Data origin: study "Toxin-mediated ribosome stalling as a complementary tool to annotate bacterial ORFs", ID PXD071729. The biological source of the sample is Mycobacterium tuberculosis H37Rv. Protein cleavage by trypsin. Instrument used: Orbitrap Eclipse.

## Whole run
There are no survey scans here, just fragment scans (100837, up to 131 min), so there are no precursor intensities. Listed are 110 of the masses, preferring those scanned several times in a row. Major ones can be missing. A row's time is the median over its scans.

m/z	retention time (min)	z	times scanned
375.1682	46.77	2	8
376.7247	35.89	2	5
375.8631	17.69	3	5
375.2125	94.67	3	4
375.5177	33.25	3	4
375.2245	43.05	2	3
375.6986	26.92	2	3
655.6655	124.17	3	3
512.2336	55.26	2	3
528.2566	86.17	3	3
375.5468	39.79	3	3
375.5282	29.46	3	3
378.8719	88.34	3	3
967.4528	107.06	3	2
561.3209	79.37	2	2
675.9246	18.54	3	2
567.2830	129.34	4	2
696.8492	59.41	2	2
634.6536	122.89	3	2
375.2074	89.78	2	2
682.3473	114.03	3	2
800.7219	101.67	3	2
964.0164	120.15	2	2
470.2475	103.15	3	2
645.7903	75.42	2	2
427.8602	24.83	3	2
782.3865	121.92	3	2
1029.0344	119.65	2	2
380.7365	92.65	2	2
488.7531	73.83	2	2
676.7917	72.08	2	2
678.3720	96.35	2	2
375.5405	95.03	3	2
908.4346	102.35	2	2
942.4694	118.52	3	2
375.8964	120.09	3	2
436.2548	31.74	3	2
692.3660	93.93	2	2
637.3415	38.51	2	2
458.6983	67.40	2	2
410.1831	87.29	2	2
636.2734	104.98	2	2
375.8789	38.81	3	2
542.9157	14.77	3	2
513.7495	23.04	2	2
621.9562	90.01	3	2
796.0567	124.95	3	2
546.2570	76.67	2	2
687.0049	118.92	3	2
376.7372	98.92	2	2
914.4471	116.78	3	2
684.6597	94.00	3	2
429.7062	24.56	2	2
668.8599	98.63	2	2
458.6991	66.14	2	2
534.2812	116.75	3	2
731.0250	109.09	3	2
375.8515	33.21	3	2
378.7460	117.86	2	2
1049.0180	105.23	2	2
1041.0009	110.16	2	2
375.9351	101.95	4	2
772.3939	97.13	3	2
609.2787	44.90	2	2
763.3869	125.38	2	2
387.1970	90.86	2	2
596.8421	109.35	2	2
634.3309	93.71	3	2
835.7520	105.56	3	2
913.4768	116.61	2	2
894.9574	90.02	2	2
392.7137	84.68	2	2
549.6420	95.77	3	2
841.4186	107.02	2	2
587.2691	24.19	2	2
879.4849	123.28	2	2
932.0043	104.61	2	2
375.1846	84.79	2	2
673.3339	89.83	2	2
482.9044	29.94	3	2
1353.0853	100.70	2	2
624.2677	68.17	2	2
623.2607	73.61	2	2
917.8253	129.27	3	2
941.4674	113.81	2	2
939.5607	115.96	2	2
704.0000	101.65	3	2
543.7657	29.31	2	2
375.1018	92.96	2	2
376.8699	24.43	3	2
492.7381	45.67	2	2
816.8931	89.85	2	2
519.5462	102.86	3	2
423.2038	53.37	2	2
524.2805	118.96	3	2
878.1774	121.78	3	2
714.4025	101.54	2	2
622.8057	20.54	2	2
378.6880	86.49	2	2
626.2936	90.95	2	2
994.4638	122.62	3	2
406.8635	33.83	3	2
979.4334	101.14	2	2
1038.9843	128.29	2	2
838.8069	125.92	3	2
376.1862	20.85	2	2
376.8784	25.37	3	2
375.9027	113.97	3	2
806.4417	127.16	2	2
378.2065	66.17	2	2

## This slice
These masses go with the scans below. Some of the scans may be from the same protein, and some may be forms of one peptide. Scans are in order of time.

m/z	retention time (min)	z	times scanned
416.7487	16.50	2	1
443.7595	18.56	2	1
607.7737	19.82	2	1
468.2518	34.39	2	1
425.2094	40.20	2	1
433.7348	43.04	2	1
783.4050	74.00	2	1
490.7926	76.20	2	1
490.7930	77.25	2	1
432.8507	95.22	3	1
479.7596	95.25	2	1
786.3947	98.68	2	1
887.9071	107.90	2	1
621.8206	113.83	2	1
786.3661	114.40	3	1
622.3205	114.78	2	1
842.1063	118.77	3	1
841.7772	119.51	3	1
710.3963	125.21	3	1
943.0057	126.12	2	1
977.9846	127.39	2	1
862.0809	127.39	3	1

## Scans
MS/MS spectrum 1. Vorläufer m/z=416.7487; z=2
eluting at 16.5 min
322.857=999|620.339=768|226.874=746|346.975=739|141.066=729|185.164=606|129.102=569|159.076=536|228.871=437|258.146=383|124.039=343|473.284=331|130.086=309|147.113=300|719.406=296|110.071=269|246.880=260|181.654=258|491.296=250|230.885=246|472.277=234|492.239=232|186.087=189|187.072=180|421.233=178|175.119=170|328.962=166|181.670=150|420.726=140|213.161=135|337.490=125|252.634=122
Shortlist: {"LVETSRK": "85%"}
Source protein: ESX-1 secretion system protein EccA1 (eccA1, P9WPH9)
What each peak is:
mz,ion
147.113,y1
491.296,y4
620.339,y5
719.406,y6
213.161,b2
129.102,y1-H2O
130.086,y1-NH3
473.284,y4-H2O
185.164,a2

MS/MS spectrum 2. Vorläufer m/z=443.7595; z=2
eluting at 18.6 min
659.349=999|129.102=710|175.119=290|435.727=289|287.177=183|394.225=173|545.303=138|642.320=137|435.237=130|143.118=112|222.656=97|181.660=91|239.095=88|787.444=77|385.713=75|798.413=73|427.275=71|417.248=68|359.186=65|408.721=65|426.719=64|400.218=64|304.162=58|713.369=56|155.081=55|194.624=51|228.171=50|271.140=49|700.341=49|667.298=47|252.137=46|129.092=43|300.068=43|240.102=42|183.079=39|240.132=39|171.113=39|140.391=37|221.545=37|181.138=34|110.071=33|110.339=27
Shortlist: {"VKNQIER": "99%"}
Source protein: ESX-1 secretion system protein EccA1 (eccA1, P9WPH9)
What each peak is:
mz,ion
175.119,y1
304.162,y2
417.248,y3
545.303,y4
659.349,y5
787.444,y6
394.225,y6²⁺
228.171,b2
400.218,y3-NH3
642.320,y5-NH3
385.713,y6-NH3²⁺

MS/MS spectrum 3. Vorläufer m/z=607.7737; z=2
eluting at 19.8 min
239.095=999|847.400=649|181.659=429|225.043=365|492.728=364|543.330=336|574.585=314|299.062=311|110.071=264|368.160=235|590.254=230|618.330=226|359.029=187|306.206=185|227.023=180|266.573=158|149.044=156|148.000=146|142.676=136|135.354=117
Shortlist: {"(ac)-STHNDSAPTSR": "90%"}
Source protein: TVP38/TMEM64 family membrane protein Rv0625c (Rv0625c, P9WFS5)
What each peak is:
mz,ion
618.330,y6
847.400,y8
492.728,y9²⁺
368.160,b3
110.071,H immonium

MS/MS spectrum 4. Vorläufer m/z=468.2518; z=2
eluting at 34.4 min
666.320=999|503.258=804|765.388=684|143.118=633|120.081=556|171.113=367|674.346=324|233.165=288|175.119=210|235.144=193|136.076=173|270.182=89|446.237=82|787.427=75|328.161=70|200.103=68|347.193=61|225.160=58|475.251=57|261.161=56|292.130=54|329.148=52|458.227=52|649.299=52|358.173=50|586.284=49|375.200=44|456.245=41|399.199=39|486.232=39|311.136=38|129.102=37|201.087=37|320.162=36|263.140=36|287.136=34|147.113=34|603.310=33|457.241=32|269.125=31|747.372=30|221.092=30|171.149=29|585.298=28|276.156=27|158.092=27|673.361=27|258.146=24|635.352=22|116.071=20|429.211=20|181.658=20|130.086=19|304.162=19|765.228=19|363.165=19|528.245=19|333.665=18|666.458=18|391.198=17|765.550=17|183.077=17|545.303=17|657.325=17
Shortlist: {"AVVYGAAER": "99%"}
Source protein: ESX-1 secretion system protein EccA1 (eccA1, P9WPH9)
What each peak is:
mz,ion
175.119,y1
304.162,y2
375.200,y3
446.237,y4
503.258,y5
666.320,y6
333.665,y6²⁺
765.388,y7
171.113,b2
270.182,b3
158.092,y1-NH3
287.136,y2-NH3
358.173,y3-NH3
429.211,y4-NH3
486.232,y5-NH3
649.299,y6-NH3
143.118,a2
183.077,int AE-H2O
200.103,int GAA
201.087,int AE
221.092,int YG
235.144,int VY-CO
263.140,int VY
292.130,int YGA
320.162,int VYG
329.148,int GAAE
363.165,int YGAA
391.198,int VYGA
136.076,Y immonium
Apparently also in the isolation window: FLAQQAEK, 2+, precursor 467.75. Ions: y1 147.113, b2 261.161, y2 276.156, y3 347.193, y4 475.251, y5 603.310, y6 674.346, y7 787.427

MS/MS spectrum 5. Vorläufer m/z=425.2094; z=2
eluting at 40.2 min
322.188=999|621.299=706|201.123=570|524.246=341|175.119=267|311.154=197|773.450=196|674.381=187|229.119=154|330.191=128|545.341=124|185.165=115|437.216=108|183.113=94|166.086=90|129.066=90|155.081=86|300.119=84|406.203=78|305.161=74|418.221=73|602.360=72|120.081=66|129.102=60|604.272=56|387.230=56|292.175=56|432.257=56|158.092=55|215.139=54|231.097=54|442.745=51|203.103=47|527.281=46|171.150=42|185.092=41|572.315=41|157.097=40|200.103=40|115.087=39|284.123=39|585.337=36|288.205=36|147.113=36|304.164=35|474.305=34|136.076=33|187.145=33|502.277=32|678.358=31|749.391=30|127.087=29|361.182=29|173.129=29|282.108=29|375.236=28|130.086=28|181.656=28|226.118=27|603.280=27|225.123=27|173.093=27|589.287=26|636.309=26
Shortlist: {"VEPSDFR": "99%"}
Source protein: Hydrolase (Rv3626c, O06381)
What each peak is:
mz,ion
175.119,y1
322.188,y2
437.216,y3
524.246,y4
621.299,y5
311.154,y5²⁺
229.119,b2
158.092,y1-NH3
305.161,y2-NH3
604.272,y5-NH3
201.123,a2
157.097,int PS-CO
185.092,int PS
282.108,int PSD-H2O
300.119,int PSD
120.081,F immonium
Apparently also in the isolation window: AGAATEVELKER, 3+, precursor 425.23. Ions: b2 129.066, b3 200.103, y2 304.164, y3 432.257, y4 545.341, y5 674.381, y6 773.450

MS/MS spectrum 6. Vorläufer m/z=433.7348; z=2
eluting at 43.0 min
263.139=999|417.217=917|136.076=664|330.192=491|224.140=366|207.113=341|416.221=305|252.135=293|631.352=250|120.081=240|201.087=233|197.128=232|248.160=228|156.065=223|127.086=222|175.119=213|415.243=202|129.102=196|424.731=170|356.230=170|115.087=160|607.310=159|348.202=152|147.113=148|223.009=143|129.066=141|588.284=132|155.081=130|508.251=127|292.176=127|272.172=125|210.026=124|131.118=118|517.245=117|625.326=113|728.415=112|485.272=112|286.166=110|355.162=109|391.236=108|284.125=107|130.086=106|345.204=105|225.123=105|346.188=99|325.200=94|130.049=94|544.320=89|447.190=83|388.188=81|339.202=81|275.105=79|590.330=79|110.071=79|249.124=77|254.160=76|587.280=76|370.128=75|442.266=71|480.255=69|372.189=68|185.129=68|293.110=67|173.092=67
Shortlist: {"QLETFTK": "90%"}
Source protein: Uncharacterized HTH-type transcriptional regulator Rv2912c (Rv2912c, P9WMC7)
What each peak is:
mz,ion
147.113,y1
248.160,y2
625.326,y5
129.102,y1-H2O
130.086,y1-NH3
607.310,y5-H2O
224.140,b2-H2O
225.123,b2-NH3
424.731,precursor-H2O²⁺
120.081,F immonium

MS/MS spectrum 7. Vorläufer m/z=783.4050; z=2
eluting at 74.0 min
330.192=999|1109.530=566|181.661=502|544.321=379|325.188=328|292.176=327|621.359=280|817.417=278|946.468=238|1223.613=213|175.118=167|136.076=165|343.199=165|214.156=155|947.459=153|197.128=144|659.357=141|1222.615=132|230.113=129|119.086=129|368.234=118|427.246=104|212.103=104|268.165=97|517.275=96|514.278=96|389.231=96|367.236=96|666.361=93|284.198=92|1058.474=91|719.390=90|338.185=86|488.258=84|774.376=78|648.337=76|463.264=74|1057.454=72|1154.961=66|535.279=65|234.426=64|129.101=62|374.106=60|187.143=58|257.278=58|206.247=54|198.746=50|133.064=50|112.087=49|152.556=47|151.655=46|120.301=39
Shortlist: {"SAALSFSISSRDLPGG as its M+1 isotope": "25%"}
Source protein: Uncharacterized protein (ERS007679_03453, A0A655IYN3), if the peptide is right
What each peak is:
mz,ion
230.113,b3
343.199,b4
1222.615,b12
212.103,b3-H2O
325.188,b4-H2O
659.357,b13-H2O²⁺
774.376,precursor-NH3²⁺
112.087,R-NH3 immonium
1223.613,b12 isotope

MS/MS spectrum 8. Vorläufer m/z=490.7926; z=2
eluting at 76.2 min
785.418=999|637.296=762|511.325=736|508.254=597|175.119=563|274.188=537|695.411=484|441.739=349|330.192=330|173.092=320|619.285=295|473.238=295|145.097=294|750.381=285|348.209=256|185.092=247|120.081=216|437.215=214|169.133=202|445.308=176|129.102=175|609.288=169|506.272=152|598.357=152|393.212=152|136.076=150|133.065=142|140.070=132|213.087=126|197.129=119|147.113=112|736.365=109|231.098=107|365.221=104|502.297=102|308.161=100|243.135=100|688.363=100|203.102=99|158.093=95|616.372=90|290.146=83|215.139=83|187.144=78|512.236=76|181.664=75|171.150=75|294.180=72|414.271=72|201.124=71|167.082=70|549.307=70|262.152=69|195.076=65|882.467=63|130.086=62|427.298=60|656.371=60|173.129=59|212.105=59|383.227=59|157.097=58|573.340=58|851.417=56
Shortlist: {"TALPSPPVAK": "99%"}
Source protein: Probable protease II PtrBa [first part] (Oligopeptidase B) (ptrBa, P71835)
What each peak is:
mz,ion
147.113,y1
414.271,y4
511.325,y5
598.357,y6
695.411,y7
348.209,y7²⁺
173.092,b2
383.227,b4
129.102,y1-H2O
130.086,y1-NH3
201.124,y2-NH3
365.221,b4-H2O
549.307,b6-H2O
145.097,a2
Apparently also in the isolation window: VPPADLDVR, 2+, precursor 491.27. Ions: y1 175.119, b2 197.129, y2 274.188, b3 294.180, y4 502.297, y6 688.363, y7 785.418, y8 882.467

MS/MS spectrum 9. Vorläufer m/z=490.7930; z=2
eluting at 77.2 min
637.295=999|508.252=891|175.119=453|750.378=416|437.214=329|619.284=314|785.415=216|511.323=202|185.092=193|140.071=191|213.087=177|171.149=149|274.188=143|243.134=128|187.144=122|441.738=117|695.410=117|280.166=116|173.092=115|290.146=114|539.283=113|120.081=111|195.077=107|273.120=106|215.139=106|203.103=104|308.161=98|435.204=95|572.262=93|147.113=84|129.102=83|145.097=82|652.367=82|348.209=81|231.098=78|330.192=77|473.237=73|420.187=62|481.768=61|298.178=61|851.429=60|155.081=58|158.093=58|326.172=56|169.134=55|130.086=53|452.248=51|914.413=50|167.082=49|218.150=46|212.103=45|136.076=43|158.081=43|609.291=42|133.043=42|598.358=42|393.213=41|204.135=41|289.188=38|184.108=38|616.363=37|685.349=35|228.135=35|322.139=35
The same precursor as scan 8. The peaks in common include scan 8's b2, y1, y5, y6, y7 and y7²⁺.
Shortlist: {"TALPSPPVAK": "90%"}
Source protein: Probable protease II PtrBa [first part] (Oligopeptidase B) (ptrBa, P71835)
What each peak is:
mz,ion
147.113,y1
218.150,y2
511.323,y5
598.358,y6
695.410,y7
348.209,y7²⁺
173.092,b2
129.102,y1-H2O
130.086,y1-NH3
155.081,b2-H2O
452.248,b5-H2O
145.097,a2
Apparently also in the isolation window: ETIEAFDR, 2+, precursor 490.74. Ions: y1 175.119, b2 231.098, y2 290.146, y3 437.214, y4 508.252, y5 637.295, y6 750.378, y7 851.429

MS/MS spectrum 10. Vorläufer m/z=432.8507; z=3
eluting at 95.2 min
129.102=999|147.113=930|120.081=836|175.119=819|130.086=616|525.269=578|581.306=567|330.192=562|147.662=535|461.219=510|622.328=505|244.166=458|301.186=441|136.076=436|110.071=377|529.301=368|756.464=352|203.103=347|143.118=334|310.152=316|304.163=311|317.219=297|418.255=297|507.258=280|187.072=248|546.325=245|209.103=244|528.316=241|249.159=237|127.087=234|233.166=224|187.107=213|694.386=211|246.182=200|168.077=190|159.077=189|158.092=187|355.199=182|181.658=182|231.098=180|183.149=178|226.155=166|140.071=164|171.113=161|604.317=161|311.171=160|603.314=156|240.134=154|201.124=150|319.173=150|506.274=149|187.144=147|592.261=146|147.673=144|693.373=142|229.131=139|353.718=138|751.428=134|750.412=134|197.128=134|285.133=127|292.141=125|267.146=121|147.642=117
Shortlist: not identified

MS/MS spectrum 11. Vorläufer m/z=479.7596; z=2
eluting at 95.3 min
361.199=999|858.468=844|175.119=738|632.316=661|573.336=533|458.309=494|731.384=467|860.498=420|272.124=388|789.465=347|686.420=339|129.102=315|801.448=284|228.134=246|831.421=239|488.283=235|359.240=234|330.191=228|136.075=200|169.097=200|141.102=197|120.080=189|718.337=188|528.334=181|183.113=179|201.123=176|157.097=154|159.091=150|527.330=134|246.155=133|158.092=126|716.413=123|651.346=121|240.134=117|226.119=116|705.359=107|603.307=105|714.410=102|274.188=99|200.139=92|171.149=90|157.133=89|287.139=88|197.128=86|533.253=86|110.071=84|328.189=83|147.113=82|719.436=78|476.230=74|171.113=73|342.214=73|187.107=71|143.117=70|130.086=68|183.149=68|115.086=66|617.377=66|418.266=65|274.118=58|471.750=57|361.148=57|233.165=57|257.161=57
Shortlist: {"GAVVGVDWR": "99%"}
Source protein: Uroporphyrinogen decarboxylase (hemE, P9WFE1)
What each peak is:
mz,ion
175.119,y1
361.199,y2
476.230,y3
632.316,y5
731.384,y6
228.134,b3
158.092,y1-NH3
200.139,a3
159.091,W immonium
Apparently also in the isolation window: VGDLDVLAR, 2+, precursor 479.27. Ions: b2 157.097, y2 246.155, b3 272.124, y3 359.240, y4 458.309, y5 573.336, y6 686.420, y7 801.448, y8 858.468

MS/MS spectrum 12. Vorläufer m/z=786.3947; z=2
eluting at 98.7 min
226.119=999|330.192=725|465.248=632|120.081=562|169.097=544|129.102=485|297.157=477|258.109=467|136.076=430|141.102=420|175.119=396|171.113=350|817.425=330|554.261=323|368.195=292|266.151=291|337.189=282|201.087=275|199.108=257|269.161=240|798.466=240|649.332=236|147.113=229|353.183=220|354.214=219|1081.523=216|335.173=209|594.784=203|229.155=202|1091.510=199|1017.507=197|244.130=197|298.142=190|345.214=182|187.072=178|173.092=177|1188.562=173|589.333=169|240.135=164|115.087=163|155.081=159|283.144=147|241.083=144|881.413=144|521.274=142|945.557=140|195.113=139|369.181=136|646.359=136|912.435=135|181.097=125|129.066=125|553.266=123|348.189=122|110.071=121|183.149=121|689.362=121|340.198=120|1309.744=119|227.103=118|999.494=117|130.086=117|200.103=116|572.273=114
Shortlist: {"KDFVAEYEGQSAVK as its M+1 isotope": "65%"}
Source protein: ESX-1 secretion system protein EccA1 (eccA1, P9WPH9), if the peptide is right
What each peak is:
mz,ion
147.113,y1
589.333,y6
1081.523,y10
244.130,b2
129.102,y1-H2O
130.086,y1-NH3
229.155,y2-NH3
226.119,b2-H2O
227.103,b2-NH3
120.081,F immonium
136.076,Y immonium

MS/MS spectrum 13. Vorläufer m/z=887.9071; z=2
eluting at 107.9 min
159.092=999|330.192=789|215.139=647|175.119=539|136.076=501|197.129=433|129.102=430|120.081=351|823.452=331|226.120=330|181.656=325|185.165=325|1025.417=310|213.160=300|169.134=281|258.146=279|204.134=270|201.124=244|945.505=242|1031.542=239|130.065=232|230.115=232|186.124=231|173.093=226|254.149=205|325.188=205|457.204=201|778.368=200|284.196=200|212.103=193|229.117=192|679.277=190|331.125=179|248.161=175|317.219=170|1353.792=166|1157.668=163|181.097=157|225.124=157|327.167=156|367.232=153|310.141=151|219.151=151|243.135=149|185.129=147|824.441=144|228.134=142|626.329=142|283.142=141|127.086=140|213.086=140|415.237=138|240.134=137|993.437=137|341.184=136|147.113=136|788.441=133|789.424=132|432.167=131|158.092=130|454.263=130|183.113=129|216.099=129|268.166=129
Shortlist: unassigned

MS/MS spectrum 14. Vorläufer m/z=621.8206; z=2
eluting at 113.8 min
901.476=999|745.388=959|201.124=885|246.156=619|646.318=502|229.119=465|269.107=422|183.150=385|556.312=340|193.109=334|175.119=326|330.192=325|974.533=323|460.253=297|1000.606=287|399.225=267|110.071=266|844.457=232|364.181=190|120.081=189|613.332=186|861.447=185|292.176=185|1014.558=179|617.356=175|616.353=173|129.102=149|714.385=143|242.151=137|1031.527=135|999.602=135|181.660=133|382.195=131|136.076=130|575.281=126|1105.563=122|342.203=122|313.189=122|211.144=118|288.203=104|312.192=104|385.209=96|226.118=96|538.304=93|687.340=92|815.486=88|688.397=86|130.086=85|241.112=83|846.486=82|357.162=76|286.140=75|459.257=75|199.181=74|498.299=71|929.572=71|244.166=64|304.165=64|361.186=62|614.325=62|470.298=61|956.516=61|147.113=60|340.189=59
Shortlist: {"HMIFTGPPGTGK": "99%"}
Source protein: ESX-1 secretion system protein EccA1 (eccA1, P9WPH9)
What each peak is:
mz,ion
147.113,y1
459.257,y5
556.312,y6
613.332,y7
714.385,y8
861.447,y9
974.533,y10
1105.563,y11
269.107,b2
382.195,b3
687.340,b6
129.102,y1-H2O
130.086,y1-NH3
538.304,y6-H2O
956.516,y10-H2O
364.181,b3-H2O
241.112,a2
110.071,H immonium
120.081,F immonium
Apparently also in the isolation window: DLLGVVADVDAR, 2+, precursor 621.84. Ions: y1 175.119, b2 229.119, y2 246.156, b3 342.203, y3 361.186, b4 399.225, y4 460.253, y5 575.281, y6 646.318, y7 745.388, y8 844.457, y9 901.476, y10 1014.558

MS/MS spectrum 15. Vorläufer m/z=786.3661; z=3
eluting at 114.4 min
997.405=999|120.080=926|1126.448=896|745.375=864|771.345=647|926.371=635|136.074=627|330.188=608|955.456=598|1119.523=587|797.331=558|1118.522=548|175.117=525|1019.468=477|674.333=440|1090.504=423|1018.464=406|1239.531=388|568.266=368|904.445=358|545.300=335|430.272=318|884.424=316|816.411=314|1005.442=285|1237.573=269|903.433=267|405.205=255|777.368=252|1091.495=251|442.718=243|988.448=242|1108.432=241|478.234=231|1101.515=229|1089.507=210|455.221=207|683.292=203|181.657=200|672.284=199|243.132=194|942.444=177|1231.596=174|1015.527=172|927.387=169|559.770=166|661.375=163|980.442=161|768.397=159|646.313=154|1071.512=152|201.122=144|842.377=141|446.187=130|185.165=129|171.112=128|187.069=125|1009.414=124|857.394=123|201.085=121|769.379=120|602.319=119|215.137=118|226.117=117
Shortlist: {"DKDSPEVIAYLEAENDYTER": "99%"}
Source protein: Probable protease II PtrBa [first part] (Oligopeptidase B) (ptrBa, P71835)
What each peak is:
mz,ion
175.117,y1
405.205,y3
568.266,y4
683.292,y5
797.331,y6
926.371,y7
997.405,y8
1126.448,y9
1239.531,y10
446.187,b4
672.284,b6
771.345,b7
884.424,b8
442.718,b8²⁺
955.456,b9
478.234,b9²⁺
1118.522,b10
559.770,b10²⁺
1231.596,b11
1108.432,y9-H2O
226.117,b2-H2O
1101.515,b10-NH3
1018.464,b18-H2O²⁺
201.085,int EA
215.137,int LE-CO
243.132,int LE
136.074,Y immonium
1119.523,b10 isotope
Apparently also in the isolation window: LGSAGSPGSGSFLFADSAAEDAALR, 3+, precursor 785.38. Ions: b2 171.112, y4 430.272, y5 545.300, y6 674.333, y7 745.375, y8 816.411, y11 1089.507

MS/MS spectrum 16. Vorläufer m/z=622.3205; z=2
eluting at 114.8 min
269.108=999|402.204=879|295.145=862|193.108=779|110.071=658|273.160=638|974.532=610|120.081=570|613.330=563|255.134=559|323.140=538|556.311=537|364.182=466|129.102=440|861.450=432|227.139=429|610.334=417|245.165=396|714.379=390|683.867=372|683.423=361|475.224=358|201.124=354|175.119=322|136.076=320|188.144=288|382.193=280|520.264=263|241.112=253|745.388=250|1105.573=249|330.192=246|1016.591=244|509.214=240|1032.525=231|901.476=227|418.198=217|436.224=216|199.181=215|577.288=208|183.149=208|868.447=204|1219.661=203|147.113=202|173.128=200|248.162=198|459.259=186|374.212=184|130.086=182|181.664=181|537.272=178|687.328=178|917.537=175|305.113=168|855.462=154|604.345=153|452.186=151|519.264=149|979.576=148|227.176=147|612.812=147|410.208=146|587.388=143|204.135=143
Shortlist: {"HMIFTGPPGTGK as its M+1 isotope": "99%"}
Source protein: ESX-1 secretion system protein EccA1 (eccA1, P9WPH9)
What each peak is:
mz,ion
147.113,y1
204.135,y2
459.259,y5
556.311,y6
613.330,y7
714.379,y8
861.450,y9
974.532,y10
1105.573,y11
269.108,b2
382.193,b3
687.328,b6
520.264,b10²⁺
129.102,y1-H2O
130.086,y1-NH3
364.182,b3-H2O
241.112,a2
612.812,precursor-H2O²⁺
410.208,int PPGTG
110.071,H immonium
120.081,F immonium

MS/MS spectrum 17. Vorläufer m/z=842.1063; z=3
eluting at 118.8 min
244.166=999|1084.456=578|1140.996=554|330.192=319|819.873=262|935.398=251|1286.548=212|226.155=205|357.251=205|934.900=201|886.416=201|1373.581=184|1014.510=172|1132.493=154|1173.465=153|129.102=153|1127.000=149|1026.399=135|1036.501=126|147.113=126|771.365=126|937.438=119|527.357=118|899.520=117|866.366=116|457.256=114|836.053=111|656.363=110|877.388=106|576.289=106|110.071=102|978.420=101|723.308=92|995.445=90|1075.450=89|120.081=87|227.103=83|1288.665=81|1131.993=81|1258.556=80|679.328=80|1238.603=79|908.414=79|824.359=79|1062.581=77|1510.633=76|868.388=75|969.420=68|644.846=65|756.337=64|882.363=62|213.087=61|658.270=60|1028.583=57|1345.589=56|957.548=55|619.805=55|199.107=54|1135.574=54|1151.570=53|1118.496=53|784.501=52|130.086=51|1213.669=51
Shortlist: {"EAASDAHAALVVTPEYN(deam)GSIPAVIK": "90%"}
Source protein: NADPH-dependent FMN reductase-like domain-containing protein (Rv3054c, P95105)
What each peak is:
mz,ion
147.113,y1
527.357,y5
784.501,y8
899.520,y9
1062.581,y10
1288.665,y12
644.846,y12²⁺
824.359,b9
937.438,b10
1036.501,b11
1135.574,b12
129.102,y1-H2O
130.086,y1-NH3
110.071,H immonium

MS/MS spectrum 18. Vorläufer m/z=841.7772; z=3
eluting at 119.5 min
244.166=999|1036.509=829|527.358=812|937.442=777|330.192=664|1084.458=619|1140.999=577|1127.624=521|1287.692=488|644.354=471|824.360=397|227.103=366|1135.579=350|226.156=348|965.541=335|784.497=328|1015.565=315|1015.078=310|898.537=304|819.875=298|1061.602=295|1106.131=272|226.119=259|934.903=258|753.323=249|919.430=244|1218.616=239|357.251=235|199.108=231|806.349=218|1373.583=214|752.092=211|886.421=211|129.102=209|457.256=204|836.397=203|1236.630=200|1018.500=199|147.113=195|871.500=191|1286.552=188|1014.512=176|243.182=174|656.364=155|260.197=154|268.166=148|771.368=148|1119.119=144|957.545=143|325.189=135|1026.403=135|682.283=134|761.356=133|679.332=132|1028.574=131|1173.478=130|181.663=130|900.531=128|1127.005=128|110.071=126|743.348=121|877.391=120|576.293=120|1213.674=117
Relative to scan 17, the neutral mass is about 0.99 Da lighter. The peaks in common include scan 17's b9, b10, b11, b12, y1, y5 and y8. Moved by the same mass, divided by the ion's charge: that scan's y9 to 898.537, y10 to 1061.602, y12 to 1287.692, y12²⁺ to 644.354.
Shortlist: {"EAASDAHAALVVTPEYNGSIPAVIK": "99%"}
Source protein: NADPH-dependent FMN reductase-like domain-containing protein (Rv3054c, P95105)
What each peak is:
mz,ion
147.113,y1
260.197,y2
527.358,y5
784.497,y8
898.537,y9
1061.602,y10
1287.692,y12
644.354,y12²⁺
682.283,b7
753.323,b8
824.360,b9
937.442,b10
1036.509,b11
1135.579,b12
1236.630,b13
129.102,y1-H2O
806.349,b9-H2O
919.430,b10-H2O
1018.500,b11-H2O
1218.616,b13-H2O
268.166,int PAV
110.071,H immonium

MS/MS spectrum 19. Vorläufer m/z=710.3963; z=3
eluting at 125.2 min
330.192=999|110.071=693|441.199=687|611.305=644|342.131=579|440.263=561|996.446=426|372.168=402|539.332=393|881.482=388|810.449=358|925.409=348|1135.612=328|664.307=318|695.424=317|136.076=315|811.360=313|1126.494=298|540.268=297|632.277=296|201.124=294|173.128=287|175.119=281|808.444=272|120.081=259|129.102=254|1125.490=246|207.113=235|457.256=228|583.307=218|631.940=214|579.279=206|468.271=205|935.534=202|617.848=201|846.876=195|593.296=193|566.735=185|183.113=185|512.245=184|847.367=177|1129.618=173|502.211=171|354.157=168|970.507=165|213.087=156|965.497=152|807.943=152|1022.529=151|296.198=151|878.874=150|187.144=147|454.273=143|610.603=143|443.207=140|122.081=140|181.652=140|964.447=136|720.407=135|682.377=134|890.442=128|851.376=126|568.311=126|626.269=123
Shortlist: {"AEPPVRDVTGLIADGVVPPAR": "90%"}
Source protein: Hydrolase (Rv3626c, O06381)
What each peak is:
mz,ion
175.119,y1
440.263,y4
539.332,y5
695.424,y7
810.449,y8
881.482,y9
1022.529,b10
1135.612,b11
568.311,b11²⁺
Apparently also in the isolation window: AYHAM(ox)SSTHEANTMAMMAR, 3+, precursor 709.63. Ions: b3 372.168, b4 443.207, y5 579.279, y7 811.360, y8 925.409, y9 996.446, y10 1125.490

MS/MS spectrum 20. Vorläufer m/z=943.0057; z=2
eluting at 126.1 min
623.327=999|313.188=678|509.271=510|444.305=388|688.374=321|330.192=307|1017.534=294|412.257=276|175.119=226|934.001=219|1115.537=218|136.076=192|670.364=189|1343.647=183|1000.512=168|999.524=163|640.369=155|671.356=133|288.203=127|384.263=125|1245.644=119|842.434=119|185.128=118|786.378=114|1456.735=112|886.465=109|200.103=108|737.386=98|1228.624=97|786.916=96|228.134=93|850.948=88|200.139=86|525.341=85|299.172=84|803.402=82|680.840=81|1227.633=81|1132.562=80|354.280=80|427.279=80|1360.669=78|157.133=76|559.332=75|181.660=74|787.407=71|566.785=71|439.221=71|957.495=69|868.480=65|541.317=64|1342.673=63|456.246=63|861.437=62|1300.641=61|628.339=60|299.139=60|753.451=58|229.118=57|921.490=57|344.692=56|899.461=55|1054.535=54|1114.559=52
Shortlist: {"LAQVLDIDTLDEDRLR": "99%"}
Source protein: ESX-1 secretion system protein EccA1 (eccA1, P9WPH9)
What each peak is:
mz,ion
175.119,y1
288.203,y2
444.305,y3
559.332,y4
688.374,y5
803.402,y6
1017.534,y8
509.271,y8²⁺
1132.562,y9
566.785,y9²⁺
1245.644,y10
623.327,y10²⁺
1360.669,y11
680.840,y11²⁺
737.386,y12²⁺
786.916,y13²⁺
850.948,y14²⁺
886.465,y15²⁺
185.128,b2
313.188,b3
412.257,b4
525.341,b5
640.369,b6
753.451,b7
868.480,b8
427.279,y3-NH3
541.317,y4-H2O
670.364,y5-H2O
786.378,y6-NH3
899.461,y7-NH3
999.524,y8-H2O
1000.512,y8-NH3
1114.559,y9-H2O
1115.537,y9-NH3
1227.633,y10-H2O
1228.624,y10-NH3
1342.673,y11-H2O
1343.647,y11-NH3
1456.735,y12-NH3
842.434,y14-NH3²⁺
157.133,a2
384.263,a4
934.001,precursor-H2O²⁺
200.103,int AQ
200.139,int QV-CO
228.134,int QV
229.118,int LD
299.172,int AQV
456.246,int QVLD

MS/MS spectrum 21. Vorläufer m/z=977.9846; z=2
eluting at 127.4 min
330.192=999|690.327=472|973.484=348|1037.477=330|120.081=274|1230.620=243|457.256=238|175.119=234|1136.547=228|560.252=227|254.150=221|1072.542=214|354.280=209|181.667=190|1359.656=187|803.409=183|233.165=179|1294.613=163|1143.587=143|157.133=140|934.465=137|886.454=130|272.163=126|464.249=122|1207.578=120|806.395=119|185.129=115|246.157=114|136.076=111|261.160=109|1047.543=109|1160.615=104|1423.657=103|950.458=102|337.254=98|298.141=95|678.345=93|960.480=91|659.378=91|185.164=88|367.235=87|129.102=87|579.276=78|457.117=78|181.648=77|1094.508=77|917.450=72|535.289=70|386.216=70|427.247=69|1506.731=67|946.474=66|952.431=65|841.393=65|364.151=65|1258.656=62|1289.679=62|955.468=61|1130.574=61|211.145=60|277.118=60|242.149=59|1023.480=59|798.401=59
Shortlist: {"LASLFESAVSM(ox)LPMSEAR": "99%"}
Source protein: ESX-1 secretion system protein EccA1 (eccA1, P9WPH9)
What each peak is:
mz,ion
175.119,y1
246.157,y2
690.327,y6
803.409,y7
1037.477,y9
1136.547,y10
1207.578,y11
1294.613,y12
1423.657,y13
185.129,b2
272.163,b3
973.484,y9-CH4SO
1072.542,y10-CH4SO
1143.587,y11-CH4SO
1230.620,y12-CH4SO
1359.656,y13-CH4SO
1506.731,y14-CH4SO
254.150,b3-H2O
367.235,b4-H2O
157.133,a2
364.151,int FES
120.081,F immonium
Apparently also in the isolation window: FLEQQNQVLQTKWELLQQVDTSTR, 3+, precursor 978.18. Ions: b2 261.160, y4 464.249, y5 579.276, y6 678.345, y8 934.465, y9 1047.543, y11 1289.679

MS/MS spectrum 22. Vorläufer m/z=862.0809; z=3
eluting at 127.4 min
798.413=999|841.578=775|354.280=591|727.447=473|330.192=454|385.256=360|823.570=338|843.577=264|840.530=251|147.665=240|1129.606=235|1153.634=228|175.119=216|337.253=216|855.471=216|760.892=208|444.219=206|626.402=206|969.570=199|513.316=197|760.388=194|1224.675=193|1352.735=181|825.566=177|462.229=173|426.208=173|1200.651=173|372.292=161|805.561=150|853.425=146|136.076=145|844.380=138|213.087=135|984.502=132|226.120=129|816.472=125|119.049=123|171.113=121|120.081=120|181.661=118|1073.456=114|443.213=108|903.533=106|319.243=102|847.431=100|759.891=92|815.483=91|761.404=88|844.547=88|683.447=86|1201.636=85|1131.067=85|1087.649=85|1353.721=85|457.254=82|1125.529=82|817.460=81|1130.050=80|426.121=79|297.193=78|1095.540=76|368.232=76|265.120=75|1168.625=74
Shortlist: {"YSMLAAC(cam)FEPDVAC(cam)EITLQPIR": "90%"}
Source protein: Uroporphyrinogen decarboxylase (hemE, P9WFE1)
What each peak is:
mz,ion
175.119,y1
385.256,y3
513.316,y4
626.402,y5
727.447,y6
840.530,y7
969.570,y8
1129.606,y9
1200.651,y10
1073.456,b9
368.232,y3-NH3
120.081,F immonium
136.076,Y immonium
Apparently also in the isolation window: VAVTGAAGQIGYSLLFR, 2+, precursor 861.98. Ions: b2 171.113, y7 855.471, y10 1153.634, y11 1224.675, y13 1352.735

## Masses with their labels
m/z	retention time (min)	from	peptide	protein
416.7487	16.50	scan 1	LVETSRK	eccA1
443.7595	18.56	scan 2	VKNQIER	eccA1
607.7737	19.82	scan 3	(ac)-STHNDSAPTSR	Rv0625c
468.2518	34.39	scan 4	AVVYGAAER	eccA1
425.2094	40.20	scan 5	VEPSDFR	Hydrolase (O06381)
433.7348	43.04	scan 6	QLETFTK	Rv2912c
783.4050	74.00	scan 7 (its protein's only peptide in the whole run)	SAALSFSISSRDLPGG as its M+1 isotope (only a guess)	Uncharacterized protein (A0A655IYN3), if the peptide is right (rests on one peptide)
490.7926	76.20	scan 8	TALPSPPVAK	ptrBa
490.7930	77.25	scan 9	TALPSPPVAK	ptrBa
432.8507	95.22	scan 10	no label	-
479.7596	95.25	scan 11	GAVVGVDWR	hemE
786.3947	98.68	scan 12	KDFVAEYEGQSAVK as its M+1 isotope (uncertain)	eccA1, if the peptide is right
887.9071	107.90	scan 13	no label	-
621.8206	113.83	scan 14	HMIFTGPPGTGK	eccA1
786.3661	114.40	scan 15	DKDSPEVIAYLEAENDYTER	ptrBa
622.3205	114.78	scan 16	HMIFTGPPGTGK as its M+1 isotope	eccA1
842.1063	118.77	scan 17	EAASDAHAALVVTPEYN(deam)GSIPAVIK	NADPH-dependent FMN reductase-like domain-containing protein (P95105)
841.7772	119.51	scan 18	EAASDAHAALVVTPEYNGSIPAVIK	NADPH-dependent FMN reductase-like domain-containing protein (P95105)
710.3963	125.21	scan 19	AEPPVRDVTGLIADGVVPPAR	Hydrolase (O06381)
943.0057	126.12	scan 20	LAQVLDIDTLDEDRLR	eccA1
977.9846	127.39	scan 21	LASLFESAVSM(ox)LPMSEAR	eccA1
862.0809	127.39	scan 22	YSMLAAC(cam)FEPDVAC(cam)EITLQPIR	hemE

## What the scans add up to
- Scans 1, 2, 4, 14, 16, 20 and 21: 6 peptides of ESX-1 secretion system protein EccA1 (eccA1, P9WPH9). These scans cover residues 5-22, 140-148, 299-305, 329-340, 362-368 and 536-551 of its 573 residues. Scan 12 may belong here too.
- Scans 5 and 19: 2 peptides of Hydrolase (Rv3626c, O06381). These scans cover residues 51-71 and 151-157 of its 350 residues.
- Scans 8, 9 and 15: 2 peptides of Probable protease II PtrBa [first part] (Oligopeptidase B) (ptrBa, P71835). These scans cover residues 5-14 and 36-55 of its 236 residues.
- Scans 11 and 22: 2 peptides of Uroporphyrinogen decarboxylase (hemE, P9WFE1). These scans cover residues 46-67 and 268-276 of its 357 residues.